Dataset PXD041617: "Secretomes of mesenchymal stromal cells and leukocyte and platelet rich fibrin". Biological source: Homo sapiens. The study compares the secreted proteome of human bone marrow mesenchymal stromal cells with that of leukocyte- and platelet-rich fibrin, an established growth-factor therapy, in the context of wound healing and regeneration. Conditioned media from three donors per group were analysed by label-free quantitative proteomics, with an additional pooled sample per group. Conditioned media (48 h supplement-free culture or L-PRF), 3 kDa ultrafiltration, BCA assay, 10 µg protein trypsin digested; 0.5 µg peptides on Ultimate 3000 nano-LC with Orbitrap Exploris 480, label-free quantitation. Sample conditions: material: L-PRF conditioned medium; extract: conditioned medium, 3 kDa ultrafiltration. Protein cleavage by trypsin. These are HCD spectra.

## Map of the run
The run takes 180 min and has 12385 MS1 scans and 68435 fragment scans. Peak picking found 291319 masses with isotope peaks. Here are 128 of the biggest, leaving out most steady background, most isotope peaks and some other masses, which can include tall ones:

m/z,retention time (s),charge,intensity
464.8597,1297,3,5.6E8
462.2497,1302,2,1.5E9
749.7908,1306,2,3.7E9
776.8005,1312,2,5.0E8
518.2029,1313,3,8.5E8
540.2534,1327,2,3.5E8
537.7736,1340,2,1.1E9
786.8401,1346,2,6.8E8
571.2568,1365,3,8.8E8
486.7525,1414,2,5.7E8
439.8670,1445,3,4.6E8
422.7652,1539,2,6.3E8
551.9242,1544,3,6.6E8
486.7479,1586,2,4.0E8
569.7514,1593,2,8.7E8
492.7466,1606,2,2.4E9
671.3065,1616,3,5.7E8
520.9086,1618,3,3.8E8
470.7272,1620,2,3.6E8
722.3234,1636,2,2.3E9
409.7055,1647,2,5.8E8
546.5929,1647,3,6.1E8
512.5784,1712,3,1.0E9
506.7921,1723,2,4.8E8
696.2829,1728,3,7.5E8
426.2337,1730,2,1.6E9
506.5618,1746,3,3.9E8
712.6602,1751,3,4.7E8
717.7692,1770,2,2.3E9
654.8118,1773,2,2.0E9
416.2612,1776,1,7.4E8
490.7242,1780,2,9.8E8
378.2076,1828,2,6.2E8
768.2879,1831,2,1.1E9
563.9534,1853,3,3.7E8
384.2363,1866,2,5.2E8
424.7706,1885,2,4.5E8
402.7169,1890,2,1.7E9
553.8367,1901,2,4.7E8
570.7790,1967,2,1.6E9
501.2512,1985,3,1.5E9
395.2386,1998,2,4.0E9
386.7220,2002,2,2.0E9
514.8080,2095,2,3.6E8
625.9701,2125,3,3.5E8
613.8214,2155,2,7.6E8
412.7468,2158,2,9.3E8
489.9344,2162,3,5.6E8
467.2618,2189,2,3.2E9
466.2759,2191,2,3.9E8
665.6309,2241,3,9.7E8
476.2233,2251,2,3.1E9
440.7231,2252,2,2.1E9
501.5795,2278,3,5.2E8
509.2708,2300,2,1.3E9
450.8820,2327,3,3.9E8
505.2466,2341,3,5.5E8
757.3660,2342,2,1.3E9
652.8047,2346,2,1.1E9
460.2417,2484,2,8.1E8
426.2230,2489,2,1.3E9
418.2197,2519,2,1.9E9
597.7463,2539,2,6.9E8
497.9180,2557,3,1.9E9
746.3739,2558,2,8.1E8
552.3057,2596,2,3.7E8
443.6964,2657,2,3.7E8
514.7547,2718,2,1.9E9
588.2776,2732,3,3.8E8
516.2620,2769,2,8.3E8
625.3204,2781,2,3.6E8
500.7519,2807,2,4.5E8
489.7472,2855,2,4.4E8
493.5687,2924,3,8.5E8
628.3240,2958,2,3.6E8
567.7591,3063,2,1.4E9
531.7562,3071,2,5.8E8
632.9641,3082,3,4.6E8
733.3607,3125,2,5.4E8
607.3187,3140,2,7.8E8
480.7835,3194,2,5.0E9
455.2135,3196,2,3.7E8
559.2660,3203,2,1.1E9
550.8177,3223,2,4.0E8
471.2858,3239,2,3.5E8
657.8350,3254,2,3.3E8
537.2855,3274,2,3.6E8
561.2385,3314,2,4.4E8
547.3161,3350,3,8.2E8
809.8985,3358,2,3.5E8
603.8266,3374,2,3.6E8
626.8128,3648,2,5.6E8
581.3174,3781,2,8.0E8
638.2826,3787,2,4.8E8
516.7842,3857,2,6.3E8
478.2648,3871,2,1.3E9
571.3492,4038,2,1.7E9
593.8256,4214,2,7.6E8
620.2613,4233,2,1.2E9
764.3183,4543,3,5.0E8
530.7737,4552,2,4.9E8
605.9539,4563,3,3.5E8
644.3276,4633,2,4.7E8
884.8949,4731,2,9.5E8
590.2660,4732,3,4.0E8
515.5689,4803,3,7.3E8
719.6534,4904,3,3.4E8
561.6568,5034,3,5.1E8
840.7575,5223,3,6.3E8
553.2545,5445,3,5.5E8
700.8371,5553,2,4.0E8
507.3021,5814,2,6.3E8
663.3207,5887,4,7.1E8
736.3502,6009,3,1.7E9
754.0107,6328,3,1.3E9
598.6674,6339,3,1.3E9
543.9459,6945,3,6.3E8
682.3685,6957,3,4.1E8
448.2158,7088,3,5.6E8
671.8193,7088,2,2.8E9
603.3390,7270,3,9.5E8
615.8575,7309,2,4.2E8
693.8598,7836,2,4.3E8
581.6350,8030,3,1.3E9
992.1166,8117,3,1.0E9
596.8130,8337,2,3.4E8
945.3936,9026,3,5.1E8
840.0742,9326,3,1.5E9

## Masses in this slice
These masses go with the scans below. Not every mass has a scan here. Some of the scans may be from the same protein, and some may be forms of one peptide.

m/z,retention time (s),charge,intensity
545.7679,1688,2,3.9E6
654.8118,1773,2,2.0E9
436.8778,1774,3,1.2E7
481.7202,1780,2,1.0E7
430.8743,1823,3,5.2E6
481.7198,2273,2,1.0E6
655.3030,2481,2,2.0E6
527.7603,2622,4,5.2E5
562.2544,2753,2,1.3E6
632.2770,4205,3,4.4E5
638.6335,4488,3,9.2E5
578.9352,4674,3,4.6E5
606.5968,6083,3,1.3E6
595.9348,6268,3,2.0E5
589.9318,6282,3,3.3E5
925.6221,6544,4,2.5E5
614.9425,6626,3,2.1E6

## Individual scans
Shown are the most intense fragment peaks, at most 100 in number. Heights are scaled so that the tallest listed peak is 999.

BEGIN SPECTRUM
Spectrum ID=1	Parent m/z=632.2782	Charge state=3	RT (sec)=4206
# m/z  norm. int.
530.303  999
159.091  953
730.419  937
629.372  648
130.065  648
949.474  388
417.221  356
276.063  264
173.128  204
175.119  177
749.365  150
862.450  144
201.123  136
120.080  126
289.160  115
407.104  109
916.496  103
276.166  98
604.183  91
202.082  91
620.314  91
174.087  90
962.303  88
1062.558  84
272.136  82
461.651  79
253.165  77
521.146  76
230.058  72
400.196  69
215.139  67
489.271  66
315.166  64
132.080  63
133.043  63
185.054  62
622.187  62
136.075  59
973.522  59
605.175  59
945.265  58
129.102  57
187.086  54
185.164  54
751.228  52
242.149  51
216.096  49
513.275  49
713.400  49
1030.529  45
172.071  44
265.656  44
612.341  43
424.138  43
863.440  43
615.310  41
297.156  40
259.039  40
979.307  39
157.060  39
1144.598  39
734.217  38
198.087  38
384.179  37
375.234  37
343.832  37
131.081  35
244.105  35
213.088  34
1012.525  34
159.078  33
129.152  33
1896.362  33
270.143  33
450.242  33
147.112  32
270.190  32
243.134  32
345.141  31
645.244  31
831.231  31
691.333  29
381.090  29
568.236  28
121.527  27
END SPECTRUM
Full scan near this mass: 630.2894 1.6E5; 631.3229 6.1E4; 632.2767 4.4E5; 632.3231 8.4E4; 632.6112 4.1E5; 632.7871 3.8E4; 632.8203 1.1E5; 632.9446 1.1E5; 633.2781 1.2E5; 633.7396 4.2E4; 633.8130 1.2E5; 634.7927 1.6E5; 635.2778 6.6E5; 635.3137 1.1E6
Explained peaks: {"133.043": "a1+", "159.091": "imm W", "172.071": "NG internal", "173.128": "TV-CO internal", "175.119": "y1+", "198.087": "NT-H2O internal", "201.123": "TV internal", "216.096": "NT internal", "242.149": "IQ internal", "244.105": "GW internal", "265.656": "y4++", "272.136": "y2-NH3+", "276.063": "b2+", "289.160": "y2+", "345.141": "NTE internal", "400.196": "y3-NH3+", "407.104": "b3+", "417.221": "y3+", "450.242": "y7-NH3++", "513.275": "y4-NH3+", "521.146": "b4+", "530.303": "y4+", "604.183": "b5-H2O+", "605.175": "b5-NH3+", "612.341": "y5-NH3+", "622.187": "b5+", "629.372": "y5+", "713.400": "y6-NH3+", "730.419": "y6+", "734.217": "b6-NH3+", "751.228": "b6+", "916.496": "y7+", "962.303": "b9-NH3+", "973.522": "y8+", "979.307": "b9+", "1012.525": "y9-H2O+", "1030.529": "y9+", "1144.598": "y10+"}
Best hit: C[Carbamidomethyl]DMNTENGGWTVIQNR
Estimated confidence: secure, 99%
Other contenders: nothing close
From: Fibrinogen beta chain (FGB, P02675)

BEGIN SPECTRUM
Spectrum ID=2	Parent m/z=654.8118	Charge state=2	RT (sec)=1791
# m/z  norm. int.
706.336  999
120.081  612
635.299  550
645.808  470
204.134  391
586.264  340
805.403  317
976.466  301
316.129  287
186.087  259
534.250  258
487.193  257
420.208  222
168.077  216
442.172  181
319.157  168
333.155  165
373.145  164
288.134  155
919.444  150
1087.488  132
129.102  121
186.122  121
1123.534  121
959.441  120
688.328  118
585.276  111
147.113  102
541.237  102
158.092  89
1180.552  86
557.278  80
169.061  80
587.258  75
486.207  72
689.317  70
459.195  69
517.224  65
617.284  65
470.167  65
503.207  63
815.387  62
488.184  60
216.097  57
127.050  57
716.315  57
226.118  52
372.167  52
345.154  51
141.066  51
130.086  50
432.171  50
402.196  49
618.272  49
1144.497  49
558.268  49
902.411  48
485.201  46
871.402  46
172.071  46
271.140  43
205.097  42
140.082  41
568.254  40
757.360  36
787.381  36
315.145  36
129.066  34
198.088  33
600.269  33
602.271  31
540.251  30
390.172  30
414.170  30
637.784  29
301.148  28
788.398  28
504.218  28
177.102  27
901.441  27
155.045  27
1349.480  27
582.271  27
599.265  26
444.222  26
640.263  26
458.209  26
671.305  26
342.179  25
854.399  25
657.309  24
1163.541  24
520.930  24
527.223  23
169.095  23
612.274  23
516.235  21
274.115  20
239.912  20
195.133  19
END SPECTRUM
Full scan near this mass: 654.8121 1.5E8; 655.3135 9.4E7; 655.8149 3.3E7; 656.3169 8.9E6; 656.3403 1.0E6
Explained peaks: {"120.081": "imm F", "129.102": "y1-H2O+", "130.086": "y1-NH3+", "147.113": "y1+", "158.092": "a2+", "168.077": "b2-H2O+", "169.061": "b2-NH3+", "172.071": "GN internal", "177.102": "GF-CO internal", "186.087": "b2+", "186.122": "y2-H2O+", "198.088": "TN-H2O internal", "204.134": "y2+", "205.097": "GF internal", "216.097": "TN internal", "271.140": "GNV internal", "301.148": "y3-H2O+", "315.145": "b3-H2O+", "316.129": "b3-NH3+", "319.157": "y3+", "333.155": "b3+", "342.179": "GNVA internal", "345.154": "y7-NH3++", "372.167": "b4-H2O+", "373.145": "b4-NH3+", "390.172": "b4+", "402.196": "y4-H2O+", "420.208": "y4+", "432.171": "TNTD internal", "486.207": "b5-H2O+", "487.193": "b5-NH3+", "504.218": "b5+", "516.235": "y5-H2O+", "517.224": "y5-NH3+", "534.250": "y5+", "582.271": "y12-NH3++", "585.276": "b6-H2O+", "586.264": "b6-NH3+", "617.284": "y6-H2O+", "618.272": "y6-NH3+", "635.299": "y6+", "645.808": "precursor-H2O++", "688.328": "y7-H2O+", "706.336": "y7+", "757.360": "b8-H2O+", "805.403": "y8+", "871.402": "b9-H2O+", "901.441": "y9-H2O+", "902.411": "y9-NH3+", "919.444": "y9+", "959.441": "y10-NH3+", "976.466": "y10+", "1087.488": "b11-H2O+", "1123.534": "y11+", "1144.497": "b12-H2O+", "1163.541": "y12-NH3+", "1180.552": "y12+"}
Best hit: QGFGNVATNTDGK
Estimated confidence: secure, 99%
Other contenders: nothing close
From: Fibrinogen beta chain (FGB, P02675)

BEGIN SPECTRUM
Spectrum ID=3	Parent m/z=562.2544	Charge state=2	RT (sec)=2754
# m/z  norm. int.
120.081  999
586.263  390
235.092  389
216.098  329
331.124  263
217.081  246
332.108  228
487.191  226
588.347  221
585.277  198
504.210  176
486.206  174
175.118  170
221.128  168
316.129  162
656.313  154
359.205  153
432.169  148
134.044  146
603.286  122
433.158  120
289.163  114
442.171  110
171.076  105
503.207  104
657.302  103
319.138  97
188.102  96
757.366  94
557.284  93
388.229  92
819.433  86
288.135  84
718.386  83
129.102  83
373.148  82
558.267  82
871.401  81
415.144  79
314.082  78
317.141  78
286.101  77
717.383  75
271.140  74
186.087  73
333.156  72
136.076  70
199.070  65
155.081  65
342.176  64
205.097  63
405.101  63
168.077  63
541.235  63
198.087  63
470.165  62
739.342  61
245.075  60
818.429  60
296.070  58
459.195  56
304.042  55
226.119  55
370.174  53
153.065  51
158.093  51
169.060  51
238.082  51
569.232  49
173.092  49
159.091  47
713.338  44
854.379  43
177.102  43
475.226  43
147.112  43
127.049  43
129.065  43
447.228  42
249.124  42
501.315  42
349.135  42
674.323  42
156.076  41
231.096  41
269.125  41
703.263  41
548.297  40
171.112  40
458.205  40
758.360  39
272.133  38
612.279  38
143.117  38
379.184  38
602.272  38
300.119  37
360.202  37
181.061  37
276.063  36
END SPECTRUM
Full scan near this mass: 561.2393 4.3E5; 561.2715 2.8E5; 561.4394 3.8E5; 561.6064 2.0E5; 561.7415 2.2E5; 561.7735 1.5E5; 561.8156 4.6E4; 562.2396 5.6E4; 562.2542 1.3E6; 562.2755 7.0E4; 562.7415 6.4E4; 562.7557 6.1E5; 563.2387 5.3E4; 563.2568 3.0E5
Compared with scan 2, this peptide measures about 185.11 Da lighter. Shared peaks include scan 2's b2+ and b3+. Moved by the same mass: that scan's y3+ to 134.044 (y1+ here), y4+ to 235.092 (y2+ here), y5+ to 349.135 (y3+ here).
Explained peaks: {"120.081": "imm F", "134.044": "y1+", "143.117": "VA-CO internal", "155.081": "AT-H2O internal", "158.093": "a2+", "168.077": "b2-H2O+", "169.060": "b2-NH3+", "171.112": "VA internal", "173.092": "AT internal", "177.102": "GF-CO internal", "186.087": "b2+", "188.102": "TN-CO internal", "198.087": "TN-H2O internal", "205.097": "GF internal", "216.098": "TN internal", "217.081": "y2-H2O+", "235.092": "y2+", "271.140": "GNV internal", "316.129": "b3-NH3+", "319.138": "FGN internal", "331.124": "y3-H2O+", "332.108": "y3-NH3+", "333.156": "b3+", "342.176": "GNVA internal", "349.135": "y3+", "373.148": "b4-NH3+", "432.169": "y4-H2O+", "433.158": "y4-NH3+", "486.206": "b5-H2O+", "487.191": "b5-NH3+", "503.207": "y5-H2O+", "585.277": "b6-H2O+", "586.263": "b6-NH3+", "602.272": "y6-H2O+", "603.286": "b6+", "656.313": "b7-H2O+", "657.302": "b7-NH3+", "674.323": "b7+", "757.366": "b8-H2O+", "871.401": "b9-H2O+"}
Best hit: QGFGNVATNTD
Estimated confidence: secure, 99%
Other contenders: nothing close
From: Fibrinogen beta chain (FGB, P02675)

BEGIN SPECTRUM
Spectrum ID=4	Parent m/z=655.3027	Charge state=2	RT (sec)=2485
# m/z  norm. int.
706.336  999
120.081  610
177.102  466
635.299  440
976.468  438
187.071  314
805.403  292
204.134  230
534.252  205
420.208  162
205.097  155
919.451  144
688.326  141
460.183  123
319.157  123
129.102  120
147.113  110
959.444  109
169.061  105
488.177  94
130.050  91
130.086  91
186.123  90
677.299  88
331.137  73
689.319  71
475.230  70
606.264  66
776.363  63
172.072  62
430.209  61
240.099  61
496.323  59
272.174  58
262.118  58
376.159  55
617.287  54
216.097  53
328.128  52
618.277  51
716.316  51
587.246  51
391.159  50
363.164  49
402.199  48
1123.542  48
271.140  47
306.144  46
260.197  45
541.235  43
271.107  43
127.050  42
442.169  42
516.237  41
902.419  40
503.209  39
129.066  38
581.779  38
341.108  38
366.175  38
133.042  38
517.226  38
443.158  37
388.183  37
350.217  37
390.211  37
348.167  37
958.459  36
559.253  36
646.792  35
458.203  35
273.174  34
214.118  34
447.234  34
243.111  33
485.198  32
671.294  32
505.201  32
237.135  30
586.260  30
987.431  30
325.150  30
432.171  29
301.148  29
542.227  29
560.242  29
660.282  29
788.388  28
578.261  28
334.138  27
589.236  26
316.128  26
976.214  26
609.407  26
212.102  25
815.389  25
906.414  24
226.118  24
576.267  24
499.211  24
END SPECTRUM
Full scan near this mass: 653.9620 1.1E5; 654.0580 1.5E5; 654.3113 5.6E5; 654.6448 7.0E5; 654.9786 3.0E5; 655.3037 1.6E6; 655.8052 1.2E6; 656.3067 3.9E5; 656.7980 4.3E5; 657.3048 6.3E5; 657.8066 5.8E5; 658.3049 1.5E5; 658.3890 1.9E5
Compared with scan 2, this peptide measures about 0.98 Da heavier. The peaks in common include that scan's y4+, y5+, y6+, y7+, y8+, y9+, y10+ and y11+. Moved by the same mass: that scan's b2+ to 187.071, b3+ to 334.138, b4+ to 391.159, b5+ to 505.201.
Explained peaks: {"120.081": "imm F", "129.102": "y1-H2O+", "130.086": "y1-NH3+", "147.113": "y1+", "169.061": "b2-H2O+", "172.072": "GN internal", "177.102": "GF-CO internal", "186.123": "y2-H2O+", "187.071": "b2+", "204.134": "y2+", "205.097": "GF internal", "214.118": "NV internal", "216.097": "TN internal", "262.118": "GFG internal", "271.140": "GNV internal", "301.148": "y3-H2O+", "306.144": "a3+", "316.128": "b3-H2O+", "319.157": "y3+", "334.138": "b3+", "363.164": "a4+", "376.159": "GFGN internal", "388.183": "ATNT internal", "391.159": "b4+", "402.199": "y4-H2O+", "420.208": "y4+", "432.171": "TNTD internal", "488.177": "b5-NH3+", "505.201": "b5+", "516.237": "y5-H2O+", "517.226": "y5-NH3+", "534.252": "y5+", "581.779": "y12-H2O++", "586.260": "b6-H2O+", "587.246": "b6-NH3+", "617.287": "y6-H2O+", "618.277": "y6-NH3+", "635.299": "y6+", "646.792": "precursor-NH3++", "688.326": "y7-H2O+", "706.336": "y7+", "776.363": "b8+", "805.403": "y8+", "902.419": "y9-NH3+", "919.451": "y9+", "958.459": "y10-H2O+", "959.444": "y10-NH3+", "976.468": "y10+", "1123.542": "y11+"}
Best hit: Q[Deamidated]GFGNVATNTDGK
Estimated confidence: secure, 99%
Other contenders: nothing close
From: Fibrinogen beta chain (FGB, P02675)

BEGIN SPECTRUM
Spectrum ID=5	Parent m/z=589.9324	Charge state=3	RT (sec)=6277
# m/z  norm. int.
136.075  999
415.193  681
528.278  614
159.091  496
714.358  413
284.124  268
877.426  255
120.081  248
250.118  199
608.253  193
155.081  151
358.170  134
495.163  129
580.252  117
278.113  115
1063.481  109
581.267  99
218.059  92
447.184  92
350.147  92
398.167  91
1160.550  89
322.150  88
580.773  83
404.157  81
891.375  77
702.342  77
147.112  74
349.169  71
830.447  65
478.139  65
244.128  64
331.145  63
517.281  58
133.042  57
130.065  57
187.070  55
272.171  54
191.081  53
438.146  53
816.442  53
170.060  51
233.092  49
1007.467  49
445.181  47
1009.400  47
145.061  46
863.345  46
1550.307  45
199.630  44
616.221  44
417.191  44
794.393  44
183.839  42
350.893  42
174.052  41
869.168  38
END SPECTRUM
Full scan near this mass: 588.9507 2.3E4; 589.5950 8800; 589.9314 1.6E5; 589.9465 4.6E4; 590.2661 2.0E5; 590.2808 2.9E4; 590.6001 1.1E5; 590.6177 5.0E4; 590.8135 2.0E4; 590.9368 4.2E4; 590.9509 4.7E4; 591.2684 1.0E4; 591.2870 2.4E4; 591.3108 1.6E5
Explained peaks: {"133.042": "imm C(cam)", "136.075": "imm Y", "147.112": "y1+", "155.081": "PG internal", "159.091": "imm W", "187.070": "GE internal", "218.059": "C[Carbamidomethyl]G internal", "244.128": "y2+", "250.118": "a2+", "278.113": "b2+", "284.124": "PGE internal", "331.145": "C[Carbamidomethyl]GL internal", "349.169": "y6-NH3++", "350.147": "YW internal", "358.170": "y3+", "398.167": "y4-NH3+", "415.193": "y4+", "438.146": "b3+", "478.139": "b4-NH3+", "495.163": "b4+", "528.278": "y5+", "580.252": "a5+", "580.773": "y10++", "608.253": "b5+", "714.358": "y6+", "877.426": "y7+", "891.375": "b8+", "1063.481": "y9+", "1160.550": "y10+"}
Best hit: NYC[Carbamidomethyl]GLPGEYWLGND[Dehydrated]K
Estimated confidence: probable, 90%
Other contenders: nothing close
From: Fibrinogen beta chain (FGB, P02675)

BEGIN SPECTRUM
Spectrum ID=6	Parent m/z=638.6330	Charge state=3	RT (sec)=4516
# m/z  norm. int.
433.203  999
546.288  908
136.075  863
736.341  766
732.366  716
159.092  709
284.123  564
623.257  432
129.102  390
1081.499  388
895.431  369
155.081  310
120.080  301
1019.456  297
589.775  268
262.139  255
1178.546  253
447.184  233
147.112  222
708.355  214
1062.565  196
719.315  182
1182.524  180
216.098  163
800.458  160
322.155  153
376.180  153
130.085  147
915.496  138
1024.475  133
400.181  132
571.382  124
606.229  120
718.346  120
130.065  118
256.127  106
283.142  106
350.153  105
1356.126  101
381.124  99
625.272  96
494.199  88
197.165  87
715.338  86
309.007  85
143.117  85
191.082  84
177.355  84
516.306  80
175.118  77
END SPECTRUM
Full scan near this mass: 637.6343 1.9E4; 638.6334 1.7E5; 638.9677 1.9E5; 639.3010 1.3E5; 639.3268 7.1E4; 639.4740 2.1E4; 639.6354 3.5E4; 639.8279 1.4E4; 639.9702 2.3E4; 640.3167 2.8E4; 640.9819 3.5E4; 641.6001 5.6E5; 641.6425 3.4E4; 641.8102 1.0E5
Explained peaks: {"129.102": "y1-H2O+", "130.085": "y1-NH3+", "136.075": "imm Y", "147.112": "y1+", "155.081": "PG internal", "159.092": "imm W", "262.139": "y2+", "284.123": "PGE internal", "376.180": "y3+", "381.124": "YC[Carbamidomethyl]G internal", "400.181": "LGND internal", "433.203": "y4+", "447.184": "PGEY internal", "546.288": "y5+", "589.775": "y10++", "606.229": "b5-NH3+", "623.257": "b5+", "715.338": "y6-NH3+", "719.315": "b6-NH3+", "732.366": "y6+", "736.341": "b6+", "895.431": "y7+", "1019.456": "b9+", "1024.475": "y8+", "1081.499": "y9+", "1178.546": "y10+", "1182.524": "b10+"}
Best hit: KNYC[Carbamidomethyl]GLPGEYWLGNDK
Estimated confidence: secure, 99%
Other contenders: nothing close
From: Fibrinogen beta chain (FGB, P02675)

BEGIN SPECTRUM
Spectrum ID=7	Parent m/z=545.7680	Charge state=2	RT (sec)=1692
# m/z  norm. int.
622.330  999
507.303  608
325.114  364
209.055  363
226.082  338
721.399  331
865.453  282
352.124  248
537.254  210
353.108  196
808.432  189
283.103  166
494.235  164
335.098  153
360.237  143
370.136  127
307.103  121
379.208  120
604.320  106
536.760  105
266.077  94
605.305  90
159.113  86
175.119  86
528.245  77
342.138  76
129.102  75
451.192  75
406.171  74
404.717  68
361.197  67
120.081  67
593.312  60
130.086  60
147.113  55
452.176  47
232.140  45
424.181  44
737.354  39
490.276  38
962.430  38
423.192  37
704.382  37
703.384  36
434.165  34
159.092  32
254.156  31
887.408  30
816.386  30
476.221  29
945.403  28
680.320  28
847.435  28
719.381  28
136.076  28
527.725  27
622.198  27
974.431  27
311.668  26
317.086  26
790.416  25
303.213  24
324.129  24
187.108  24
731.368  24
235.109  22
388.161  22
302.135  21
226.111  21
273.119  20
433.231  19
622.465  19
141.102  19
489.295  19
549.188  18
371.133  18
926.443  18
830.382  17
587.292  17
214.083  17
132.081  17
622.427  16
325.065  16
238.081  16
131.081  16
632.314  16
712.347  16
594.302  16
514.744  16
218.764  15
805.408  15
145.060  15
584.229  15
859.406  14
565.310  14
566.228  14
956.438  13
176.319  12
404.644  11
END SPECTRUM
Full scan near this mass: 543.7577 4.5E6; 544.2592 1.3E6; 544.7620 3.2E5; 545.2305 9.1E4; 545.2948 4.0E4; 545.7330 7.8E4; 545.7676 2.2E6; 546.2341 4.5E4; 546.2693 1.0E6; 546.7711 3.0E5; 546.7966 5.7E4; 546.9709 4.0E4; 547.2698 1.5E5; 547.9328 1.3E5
Explained peaks: {"120.081": "imm F", "129.102": "y1-H2O+", "130.086": "y1-NH3+", "145.060": "GS internal", "147.113": "y1+", "159.113": "SV-CO internal", "187.108": "SV internal", "209.055": "b2-NH3+", "226.082": "b2+", "266.077": "b3-NH3+", "283.103": "b3+", "302.135": "SVD internal", "303.213": "y2+", "311.668": "y5++", "342.138": "a4+", "352.124": "b4-H2O+", "353.108": "b4-NH3+", "360.237": "y3+", "361.197": "FGR internal", "370.136": "b4+", "404.717": "y7++", "433.231": "y8++", "451.192": "b5-H2O+", "452.176": "b5-NH3+", "476.221": "DFGR internal", "489.295": "y4-H2O+", "490.276": "y4-NH3+", "507.303": "y4+", "536.760": "precursor-H2O++", "537.254": "precursor-NH3++", "584.229": "b6+", "604.320": "y5-H2O+", "605.305": "y5-NH3+", "622.330": "y5+", "703.384": "y6-H2O+", "721.399": "y6+", "790.416": "y7-H2O+", "808.432": "y7+", "847.435": "y8-H2O+", "865.453": "y8+"}
Best hit: QD[Dehydrated]GSVDFGRK
Estimated confidence: probable, 90%
Other contenders: nothing close
From: Fibrinogen beta chain (FGB, P02675)

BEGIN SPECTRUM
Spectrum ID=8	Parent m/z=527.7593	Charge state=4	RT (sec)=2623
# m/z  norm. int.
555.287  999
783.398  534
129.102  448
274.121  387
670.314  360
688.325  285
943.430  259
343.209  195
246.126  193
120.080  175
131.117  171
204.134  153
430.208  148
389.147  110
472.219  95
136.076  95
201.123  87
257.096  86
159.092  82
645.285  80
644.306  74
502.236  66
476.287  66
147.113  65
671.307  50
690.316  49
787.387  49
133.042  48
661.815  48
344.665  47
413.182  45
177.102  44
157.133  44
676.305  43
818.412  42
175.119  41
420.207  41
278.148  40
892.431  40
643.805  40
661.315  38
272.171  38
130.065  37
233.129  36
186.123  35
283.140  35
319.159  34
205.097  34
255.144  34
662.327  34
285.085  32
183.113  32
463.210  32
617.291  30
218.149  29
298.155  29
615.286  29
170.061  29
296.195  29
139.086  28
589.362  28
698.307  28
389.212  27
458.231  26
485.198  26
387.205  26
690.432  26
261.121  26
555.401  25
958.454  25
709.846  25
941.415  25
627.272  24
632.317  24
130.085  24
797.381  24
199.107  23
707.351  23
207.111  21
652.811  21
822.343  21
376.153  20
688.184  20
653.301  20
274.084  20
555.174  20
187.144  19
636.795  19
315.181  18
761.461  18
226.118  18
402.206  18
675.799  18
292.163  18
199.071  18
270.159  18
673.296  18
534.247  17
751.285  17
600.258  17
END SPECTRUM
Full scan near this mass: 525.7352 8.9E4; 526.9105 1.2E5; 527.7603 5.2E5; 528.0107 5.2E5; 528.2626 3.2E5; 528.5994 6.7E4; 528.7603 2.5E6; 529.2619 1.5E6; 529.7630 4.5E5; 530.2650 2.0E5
Compared with scan 2, this peptide measures about 799.40 Da heavier. Shared peaks include scan 2's y1+, y2+, y3+, y4+ and y5+.
Explained peaks: {"120.080": "imm F", "129.102": "y1-H2O+", "130.085": "y1-NH3+", "136.076": "imm Y", "147.113": "y1+", "159.092": "imm W", "186.123": "y2-H2O+", "204.134": "y2+", "298.155": "b2-NH3+", "315.181": "b2+", "319.159": "y3+", "344.665": "y7++", "402.206": "a3+", "413.182": "b3-NH3+", "420.207": "y4+", "430.208": "b3+", "534.247": "y5+", "600.258": "y6-NH3+", "617.291": "y6+", "636.795": "y13-H2O++", "652.811": "b11-NH3++", "661.315": "b11++", "661.815": "b11++ iso1", "662.327": "a5+", "670.314": "y7-H2O+", "671.307": "y7-NH3+", "673.296": "b5-NH3+", "688.325": "y7+", "690.316": "b5+", "709.846": "y14++", "787.387": "y8+", "818.412": "b6+", "941.415": "y10-NH3+", "958.454": "y10+"}
Best hit: KWDPYKQGFGNVAT[Dehydrated]NTDGK
Estimated confidence: probable, 90%
Other contenders: nothing close
From: Fibrinogen beta chain (FGB, P02675)

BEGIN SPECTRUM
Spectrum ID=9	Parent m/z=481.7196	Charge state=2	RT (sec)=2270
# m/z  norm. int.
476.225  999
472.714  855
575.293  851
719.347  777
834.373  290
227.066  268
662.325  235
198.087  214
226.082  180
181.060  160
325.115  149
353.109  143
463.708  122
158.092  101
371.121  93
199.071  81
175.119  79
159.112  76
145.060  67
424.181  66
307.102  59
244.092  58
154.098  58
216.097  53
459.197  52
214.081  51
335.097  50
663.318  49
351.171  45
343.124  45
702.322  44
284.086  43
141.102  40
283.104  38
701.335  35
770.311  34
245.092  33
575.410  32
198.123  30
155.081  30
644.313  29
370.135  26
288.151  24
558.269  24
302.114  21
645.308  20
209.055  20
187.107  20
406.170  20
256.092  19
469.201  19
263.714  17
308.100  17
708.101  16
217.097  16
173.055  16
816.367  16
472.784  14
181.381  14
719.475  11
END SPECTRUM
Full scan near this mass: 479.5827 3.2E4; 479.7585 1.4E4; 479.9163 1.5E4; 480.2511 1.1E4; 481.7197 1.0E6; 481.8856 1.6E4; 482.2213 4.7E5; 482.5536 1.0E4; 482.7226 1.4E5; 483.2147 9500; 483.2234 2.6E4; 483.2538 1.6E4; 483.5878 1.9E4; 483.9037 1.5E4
Explained peaks: {"145.060": "GS internal", "158.092": "y1-NH3+", "159.112": "SV-CO internal", "173.055": "DG internal", "175.119": "y1+", "187.107": "SV internal", "216.097": "a2+", "217.097": "D[Dehydrated]F-CO internal", "226.082": "b2-H2O+", "227.066": "b2-NH3+", "244.092": "b2+", "245.092": "D[Dehydrated]F internal", "283.104": "b3-H2O+", "284.086": "b3-NH3+", "288.151": "y5++", "302.114": "D[Dehydrated]FG internal", "351.171": "y7-H2O++", "370.135": "b4-H2O+", "371.121": "b4-NH3+", "459.197": "y4-NH3+", "469.201": "b5-H2O+", "472.714": "precursor-H2O++", "476.225": "y4+", "558.269": "y5-NH3+", "575.293": "y5+", "644.313": "y6-H2O+", "662.325": "y6+", "701.335": "y7-H2O+", "702.322": "y7-NH3+", "719.347": "y7+", "770.311": "b8-H2O+", "816.367": "y8-H2O+", "834.373": "y8+"}
Best hit: QDGSVD[Dehydrated]FGR
Estimated confidence: probable, 85%
Other contenders: nothing close
From: Fibrinogen beta chain (FGB, P02675)

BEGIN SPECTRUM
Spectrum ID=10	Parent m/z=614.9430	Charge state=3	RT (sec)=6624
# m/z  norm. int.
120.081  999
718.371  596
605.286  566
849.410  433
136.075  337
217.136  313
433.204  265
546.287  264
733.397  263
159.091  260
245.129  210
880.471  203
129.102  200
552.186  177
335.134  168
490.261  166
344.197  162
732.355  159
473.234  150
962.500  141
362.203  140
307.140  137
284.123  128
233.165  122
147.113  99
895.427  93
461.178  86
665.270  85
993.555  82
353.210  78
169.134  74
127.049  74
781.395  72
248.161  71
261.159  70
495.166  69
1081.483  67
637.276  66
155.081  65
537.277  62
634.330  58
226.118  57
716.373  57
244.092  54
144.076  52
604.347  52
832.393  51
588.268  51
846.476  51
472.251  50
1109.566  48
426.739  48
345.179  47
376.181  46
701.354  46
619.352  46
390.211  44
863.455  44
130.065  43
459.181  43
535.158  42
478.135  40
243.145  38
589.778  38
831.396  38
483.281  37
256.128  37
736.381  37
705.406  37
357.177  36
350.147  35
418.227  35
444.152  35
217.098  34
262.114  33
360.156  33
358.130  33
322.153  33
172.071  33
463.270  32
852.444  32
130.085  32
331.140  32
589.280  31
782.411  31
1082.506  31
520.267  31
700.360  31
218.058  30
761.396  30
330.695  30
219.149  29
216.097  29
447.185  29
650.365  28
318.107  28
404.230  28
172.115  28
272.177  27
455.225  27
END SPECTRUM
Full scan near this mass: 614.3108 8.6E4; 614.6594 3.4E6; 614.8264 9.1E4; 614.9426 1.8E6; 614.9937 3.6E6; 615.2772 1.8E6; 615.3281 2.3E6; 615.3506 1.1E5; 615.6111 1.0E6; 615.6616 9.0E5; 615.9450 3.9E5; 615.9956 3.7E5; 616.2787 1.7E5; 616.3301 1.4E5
Relative to scan 6, the neutral mass is about 71.07 Da lighter. The peaks in common include that scan's y1+, y3+, y4+, y5+, y7+, y9+ and y10++. Moved by the same mass: that scan's b5+ to 552.186 (b4+ here), b6+ to 665.270 (b5+ here).
Explained peaks: {"129.102": "y1-H2O+", "130.085": "y1-NH3+", "136.075": "imm Y", "144.076": "a1+", "147.113": "y1+", "159.091": "imm W", "172.071": "b1+", "284.123": "PGE internal", "307.140": "a2+", "318.107": "b2-NH3+", "331.140": "C[Carbamidomethyl]GL internal", "335.134": "b2+", "376.181": "y3+", "433.204": "y4+", "447.185": "PGEY internal", "478.135": "b3-NH3+", "495.166": "b3+", "535.158": "b4-NH3+", "546.287": "y5+", "552.186": "b4+", "589.778": "y10++", "637.276": "a5+", "665.270": "b5+", "895.427": "y7+", "1081.483": "y9+"}
Best hit: [Carbamidomethyl]-NYC[Carbamidomethyl]GLPGEYWLGNDK
Estimated confidence: probable, 85%
Other contenders: nothing close
From: Fibrinogen beta chain (FGB, P02675)

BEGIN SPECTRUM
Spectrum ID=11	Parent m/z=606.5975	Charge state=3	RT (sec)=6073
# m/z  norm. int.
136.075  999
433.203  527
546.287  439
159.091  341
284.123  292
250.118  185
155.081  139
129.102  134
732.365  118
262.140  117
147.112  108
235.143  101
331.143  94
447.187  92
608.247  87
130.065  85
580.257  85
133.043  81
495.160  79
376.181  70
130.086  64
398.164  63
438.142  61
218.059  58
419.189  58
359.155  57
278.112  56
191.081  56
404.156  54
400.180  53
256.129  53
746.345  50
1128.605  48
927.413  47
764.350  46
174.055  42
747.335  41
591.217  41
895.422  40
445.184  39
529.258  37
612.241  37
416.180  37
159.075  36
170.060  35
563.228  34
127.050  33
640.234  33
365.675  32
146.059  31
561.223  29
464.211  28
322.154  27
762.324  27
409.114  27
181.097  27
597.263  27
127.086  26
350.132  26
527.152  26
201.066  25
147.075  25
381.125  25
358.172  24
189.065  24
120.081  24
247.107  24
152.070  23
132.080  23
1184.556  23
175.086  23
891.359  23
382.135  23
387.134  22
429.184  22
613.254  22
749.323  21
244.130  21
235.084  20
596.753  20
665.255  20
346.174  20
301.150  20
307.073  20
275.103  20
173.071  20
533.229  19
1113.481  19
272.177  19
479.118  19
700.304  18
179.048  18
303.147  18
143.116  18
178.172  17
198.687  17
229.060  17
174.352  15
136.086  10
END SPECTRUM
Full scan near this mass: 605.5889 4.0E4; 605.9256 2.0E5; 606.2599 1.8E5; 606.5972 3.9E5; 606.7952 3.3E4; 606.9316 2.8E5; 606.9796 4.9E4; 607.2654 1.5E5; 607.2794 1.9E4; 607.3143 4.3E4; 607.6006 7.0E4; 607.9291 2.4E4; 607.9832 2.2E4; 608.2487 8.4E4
Against scan 10, this peptide measures about 25.04 Da lighter. Shared peaks include scan 10's y1+, y3+, y4+ and y5+.
Explained peaks: {"127.086": "PG-CO internal", "129.102": "y1-H2O+", "130.086": "y1-NH3+", "133.043": "imm C(cam)", "136.075": "imm Y", "147.112": "y1+", "155.081": "PG internal", "159.091": "imm W", "218.059": "C[Carbamidomethyl]G internal", "244.130": "y2-H2O+", "250.118": "a2+", "262.140": "y2+", "278.112": "b2+", "284.123": "PGE internal", "331.143": "C[Carbamidomethyl]GL internal", "350.132": "GEY internal", "358.172": "y3-H2O+", "359.155": "y3-NH3+", "376.181": "y3+", "382.135": "YW[Dioxidation] internal", "400.180": "LGND internal", "416.180": "y4-NH3+", "433.203": "y4+", "438.142": "b3+", "447.187": "PGEY internal", "464.211": "y7++", "495.160": "b4+", "529.258": "y5-NH3+", "546.287": "y5+", "591.217": "b5-NH3+", "608.247": "b5+", "665.255": "PGEYW[Dioxidation] internal", "746.345": "y6-H2O+", "747.335": "y6-NH3+", "762.324": "b7+", "764.350": "y6+", "891.359": "b8+", "927.413": "y7+", "1113.481": "y9+"}
Best hit: NYC[Carbamidomethyl]GLPGEYW[Dioxidation]LGNDK
Estimated confidence: probable, 90%
Other contenders: nothing close
From: Fibrinogen beta chain (FGB, P02675)

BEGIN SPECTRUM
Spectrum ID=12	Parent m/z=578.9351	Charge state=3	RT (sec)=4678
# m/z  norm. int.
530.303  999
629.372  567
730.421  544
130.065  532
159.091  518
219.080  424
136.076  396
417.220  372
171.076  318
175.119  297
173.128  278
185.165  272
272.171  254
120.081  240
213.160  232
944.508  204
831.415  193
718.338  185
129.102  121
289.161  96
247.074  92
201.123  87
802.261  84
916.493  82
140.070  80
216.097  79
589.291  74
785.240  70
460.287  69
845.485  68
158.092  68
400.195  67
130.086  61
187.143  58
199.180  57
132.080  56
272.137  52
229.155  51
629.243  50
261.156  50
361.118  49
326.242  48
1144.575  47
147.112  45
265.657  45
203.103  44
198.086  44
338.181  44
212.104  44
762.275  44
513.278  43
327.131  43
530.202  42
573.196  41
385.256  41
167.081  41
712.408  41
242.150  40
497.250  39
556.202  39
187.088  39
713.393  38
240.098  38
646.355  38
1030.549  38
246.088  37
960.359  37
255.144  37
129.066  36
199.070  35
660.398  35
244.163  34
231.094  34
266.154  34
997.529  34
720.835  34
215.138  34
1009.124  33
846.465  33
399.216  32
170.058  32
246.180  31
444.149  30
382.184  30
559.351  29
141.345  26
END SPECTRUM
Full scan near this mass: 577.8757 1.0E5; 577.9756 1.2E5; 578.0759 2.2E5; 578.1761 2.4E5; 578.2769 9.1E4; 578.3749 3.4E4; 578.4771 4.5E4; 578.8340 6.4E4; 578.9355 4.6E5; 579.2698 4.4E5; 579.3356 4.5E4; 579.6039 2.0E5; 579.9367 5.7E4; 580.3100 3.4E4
Against scan 1, this peptide measures about 160.03 Da lighter. Shared peaks include that scan's y3+, y4+, y4++, y5+, y6+, y7+, y9+ and y10+. Moved by the same mass: that scan's b3+ to 247.074 (b2+ here), b4+ to 361.118 (b3+ here).
Explained peaks: {"158.092": "y1-NH3+", "159.091": "imm W", "173.128": "TV-CO internal", "175.119": "y1+", "185.165": "VI-CO internal", "198.086": "NT-H2O internal", "201.123": "TV internal", "213.160": "VI internal", "216.097": "NT internal", "219.080": "a2+", "242.150": "IQ internal", "246.088": "MN internal", "247.074": "b2+", "265.657": "y4++", "272.137": "y2-NH3+", "289.161": "y2+", "361.118": "b3+", "400.195": "y3-NH3+", "417.220": "y3+", "444.149": "b4-H2O+", "513.278": "y4-NH3+", "530.303": "y4+", "573.196": "b5-H2O+", "629.372": "y5+", "712.408": "y6-H2O+", "713.393": "y6-NH3+", "730.421": "y6+", "762.275": "b7+", "802.261": "b8-NH3+", "916.493": "y7+", "1030.549": "y9+", "1144.575": "y10+"}
Best hit: DMNTENGGWTVIQNR
Estimated confidence: secure, 99%
Other contenders: nothing close
From: Fibrinogen beta chain (FGB, P02675)

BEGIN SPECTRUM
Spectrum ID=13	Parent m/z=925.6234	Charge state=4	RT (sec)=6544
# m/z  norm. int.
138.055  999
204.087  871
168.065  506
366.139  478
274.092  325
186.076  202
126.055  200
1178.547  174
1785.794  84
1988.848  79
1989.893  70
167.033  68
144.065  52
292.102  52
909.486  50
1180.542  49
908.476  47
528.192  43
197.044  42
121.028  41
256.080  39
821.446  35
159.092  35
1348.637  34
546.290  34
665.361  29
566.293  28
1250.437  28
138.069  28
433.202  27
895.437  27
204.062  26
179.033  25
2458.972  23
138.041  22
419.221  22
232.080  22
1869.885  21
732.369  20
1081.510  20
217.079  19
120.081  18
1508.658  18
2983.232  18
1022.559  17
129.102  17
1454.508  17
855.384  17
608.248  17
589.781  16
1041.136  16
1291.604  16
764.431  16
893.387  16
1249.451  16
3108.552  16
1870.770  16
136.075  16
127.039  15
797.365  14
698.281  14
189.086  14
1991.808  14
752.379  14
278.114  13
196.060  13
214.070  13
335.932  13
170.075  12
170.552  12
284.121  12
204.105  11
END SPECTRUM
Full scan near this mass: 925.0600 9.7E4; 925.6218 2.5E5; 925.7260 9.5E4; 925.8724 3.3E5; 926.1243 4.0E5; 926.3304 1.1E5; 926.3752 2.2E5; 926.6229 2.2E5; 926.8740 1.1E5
Explained peaks: {"129.102": "y1-H2O+", "136.075": "imm Y", "138.055": "ox HexNAc fragment", "144.065": "ox HexNAc fragment", "159.092": "imm W", "168.065": "ox HexNAc-2H2O", "186.076": "ox HexNAc-H2O", "204.087": "ox HexNAc", "274.092": "ox NeuAc-H2O", "278.114": "b2+", "292.102": "ox NeuAc", "366.139": "ox HexHexNAc", "433.202": "y4+", "528.192": "ox Hex2HexNAc", "546.290": "y5+", "589.781": "y10++", "608.248": "b5+", "732.369": "y6+", "893.387": "Y0++", "895.437": "y7+", "1081.510": "y9+", "1178.547": "y10+", "1348.637": "y12+", "1508.658": "y13+", "1785.794": "Y0+", "1988.848": "Y1+"}
Best hit: N[Glycan:HexNAc4Hex5NeuAc1]YC[Carbamidomethyl]GLPGEYWLGNDK
Estimated confidence: probable, 90%
Other contenders: nothing close
From: Fibrinogen beta chain (FGB, P02675)

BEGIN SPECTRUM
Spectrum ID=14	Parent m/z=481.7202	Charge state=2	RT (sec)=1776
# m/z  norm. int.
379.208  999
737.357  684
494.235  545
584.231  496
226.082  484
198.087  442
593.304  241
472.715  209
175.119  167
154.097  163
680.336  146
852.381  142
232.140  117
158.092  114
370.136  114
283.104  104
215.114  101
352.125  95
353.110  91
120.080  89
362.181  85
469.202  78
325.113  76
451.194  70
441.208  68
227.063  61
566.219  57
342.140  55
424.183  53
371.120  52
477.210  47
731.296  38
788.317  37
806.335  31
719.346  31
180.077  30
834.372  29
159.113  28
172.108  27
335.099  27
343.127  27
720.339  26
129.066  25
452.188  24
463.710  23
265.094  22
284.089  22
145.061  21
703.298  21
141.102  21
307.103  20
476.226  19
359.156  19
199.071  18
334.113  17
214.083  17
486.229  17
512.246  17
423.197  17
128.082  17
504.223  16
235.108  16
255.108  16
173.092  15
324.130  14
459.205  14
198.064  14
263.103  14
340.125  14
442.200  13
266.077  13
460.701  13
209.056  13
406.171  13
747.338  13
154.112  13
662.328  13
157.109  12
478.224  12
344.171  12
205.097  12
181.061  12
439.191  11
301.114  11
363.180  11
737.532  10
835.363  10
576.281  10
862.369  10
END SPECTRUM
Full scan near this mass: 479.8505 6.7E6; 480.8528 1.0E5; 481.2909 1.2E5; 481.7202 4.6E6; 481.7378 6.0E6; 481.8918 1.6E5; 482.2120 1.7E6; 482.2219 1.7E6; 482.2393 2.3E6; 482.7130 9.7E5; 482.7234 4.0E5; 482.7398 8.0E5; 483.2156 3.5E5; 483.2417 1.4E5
Against scan 7, the neutral mass is about 128.10 Da lighter. Recurring here: that scan's b2+, b3+, b4+ and b6+. Moved by the same mass: scan 7's y2+ to 175.119 (y1+ here), y3+ to 232.140 (y2+ here), y4+ to 379.208 (y3+ here), y5+ to 494.235 (y4+ here), y6+ to 593.304 (y5+ here).
Explained peaks: {"120.080": "imm F", "145.061": "GS internal", "157.109": "y1-H2O+", "158.092": "y1-NH3+", "175.119": "y1+", "198.087": "a2+", "205.097": "FG internal", "209.056": "b2-NH3+", "215.114": "y2-NH3+", "226.082": "b2+", "232.140": "y2+", "235.108": "DF-CO internal", "255.108": "a3+", "263.103": "DF internal", "265.094": "b3-H2O+", "266.077": "b3-NH3+", "283.104": "b3+", "342.140": "a4+", "352.125": "b4-H2O+", "353.110": "b4-NH3+", "359.156": "GSVD internal", "362.181": "y3-NH3+", "370.136": "b4+", "379.208": "y3+", "441.208": "a5+", "451.194": "b5-H2O+", "469.202": "b5+", "472.715": "precursor-H2O++", "476.226": "y4-H2O+", "477.210": "y4-NH3+", "494.235": "y4+", "566.219": "b6-H2O+", "576.281": "y5-NH3+", "584.231": "b6+", "593.304": "y5+", "662.328": "y6-H2O+", "680.336": "y6+", "719.346": "y7-H2O+", "731.296": "b7+", "737.357": "y7+", "788.317": "b8+", "834.372": "y8+"}
Best hit: QD[Dehydrated]GSVDFGR
Estimated confidence: uncertain, 55%
Other contenders: nothing close
From: Fibrinogen beta chain (FGB, P02675), if the peptide is right

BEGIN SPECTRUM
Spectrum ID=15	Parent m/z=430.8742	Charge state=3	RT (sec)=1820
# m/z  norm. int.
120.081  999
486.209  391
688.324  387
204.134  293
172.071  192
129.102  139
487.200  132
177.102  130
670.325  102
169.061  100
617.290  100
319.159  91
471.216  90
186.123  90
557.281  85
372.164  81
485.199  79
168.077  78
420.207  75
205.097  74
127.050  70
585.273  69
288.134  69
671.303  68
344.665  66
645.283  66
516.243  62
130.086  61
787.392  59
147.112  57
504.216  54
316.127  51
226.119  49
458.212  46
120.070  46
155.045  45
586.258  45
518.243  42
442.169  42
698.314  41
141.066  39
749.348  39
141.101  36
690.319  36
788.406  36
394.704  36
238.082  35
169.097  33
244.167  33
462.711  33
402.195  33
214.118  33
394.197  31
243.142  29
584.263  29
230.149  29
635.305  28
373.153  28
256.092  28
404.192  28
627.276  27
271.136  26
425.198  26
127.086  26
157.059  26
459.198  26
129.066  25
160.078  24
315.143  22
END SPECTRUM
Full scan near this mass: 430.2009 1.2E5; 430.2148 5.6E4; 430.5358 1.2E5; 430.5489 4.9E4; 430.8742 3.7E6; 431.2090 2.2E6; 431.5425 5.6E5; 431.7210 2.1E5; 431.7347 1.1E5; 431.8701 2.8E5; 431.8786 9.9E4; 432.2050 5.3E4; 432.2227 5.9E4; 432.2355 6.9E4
Explained peaks: none made
Best hit: unidentified

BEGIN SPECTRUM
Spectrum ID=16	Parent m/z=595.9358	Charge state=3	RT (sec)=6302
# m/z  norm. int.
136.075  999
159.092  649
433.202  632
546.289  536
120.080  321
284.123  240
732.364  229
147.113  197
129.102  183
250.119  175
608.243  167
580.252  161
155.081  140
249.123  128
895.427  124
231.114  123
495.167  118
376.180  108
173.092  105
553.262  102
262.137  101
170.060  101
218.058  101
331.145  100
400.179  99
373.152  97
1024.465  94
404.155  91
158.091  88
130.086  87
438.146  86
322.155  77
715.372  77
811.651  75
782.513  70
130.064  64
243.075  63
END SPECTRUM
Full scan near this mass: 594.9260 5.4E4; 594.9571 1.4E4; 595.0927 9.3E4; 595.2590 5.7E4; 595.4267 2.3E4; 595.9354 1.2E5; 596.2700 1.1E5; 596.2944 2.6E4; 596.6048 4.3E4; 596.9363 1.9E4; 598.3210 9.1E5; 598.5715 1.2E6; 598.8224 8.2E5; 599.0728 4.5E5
Against scan 10, the neutral mass is about 57.02 Da lighter. The peaks in common include that scan's y1+, y3+, y4+, y5+ and y7+. Shifted by that mass: scan 10's b3+ to 438.146, b4+ to 495.167, b5+ to 608.243, y9+ to 1024.465 (y8+ here).
Explained peaks: {"129.102": "y1-H2O+", "130.086": "y1-NH3+", "136.075": "imm Y", "147.113": "y1+", "155.081": "PG internal", "159.092": "imm W", "218.058": "C[Carbamidomethyl]G internal", "250.119": "a2+", "262.137": "y2+", "284.123": "PGE internal", "376.180": "y3+", "400.179": "LGND internal", "433.202": "y4+", "438.146": "b3+", "495.167": "b4+", "546.289": "y5+", "580.252": "a5+", "608.243": "b5+", "732.364": "y6+", "895.427": "y7+", "1024.465": "y8+"}
Best hit: NYC[Carbamidomethyl]GLPGEYWLGNDK
Estimated confidence: secure, 99%
Other contenders: nothing close
From: Fibrinogen beta chain (FGB, P02675)

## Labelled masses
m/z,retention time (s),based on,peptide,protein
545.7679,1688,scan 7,QD[Dehydrated]GSVDFGRK,FGB
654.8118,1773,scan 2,QGFGNVATNTDGK,FGB
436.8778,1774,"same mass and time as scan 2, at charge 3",QGFGNVATNTDGK,FGB
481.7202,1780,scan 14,QD[Dehydrated]GSVDFGR (uncertain),"FGB, if the peptide is right"
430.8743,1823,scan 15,unlabelled,-
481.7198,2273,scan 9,QDGSVD[Dehydrated]FGR,FGB
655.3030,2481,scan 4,Q[Deamidated]GFGNVATNTDGK,FGB
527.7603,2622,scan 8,KWDPYKQGFGNVAT[Dehydrated]NTDGK,FGB
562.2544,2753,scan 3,QGFGNVATNTD,FGB
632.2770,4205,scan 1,C[Carbamidomethyl]DMNTENGGWTVIQNR,FGB
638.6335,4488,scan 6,KNYC[Carbamidomethyl]GLPGEYWLGNDK,FGB
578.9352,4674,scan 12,DMNTENGGWTVIQNR,FGB
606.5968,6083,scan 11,NYC[Carbamidomethyl]GLPGEYW[Dioxidation]LGNDK,FGB
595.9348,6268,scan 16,NYC[Carbamidomethyl]GLPGEYWLGNDK,FGB
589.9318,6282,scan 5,NYC[Carbamidomethyl]GLPGEYWLGND[Dehydrated]K,FGB
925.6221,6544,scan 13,N[Glycan:HexNAc4Hex5NeuAc1]YC[Carbamidomethyl]GLPGEYWLGNDK,FGB
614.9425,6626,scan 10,[Carbamidomethyl]-NYC[Carbamidomethyl]GLPGEYWLGNDK,FGB

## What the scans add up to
- Scans 1, 2, 3, 4, 5, 6, 7, 8, 9, 10, 11, 12, 13 and 16: 9 peptides of Fibrinogen beta chain (FGB, P02675). These scans cover residues 270-328 of its 491 residues. Scan 14 may belong here too.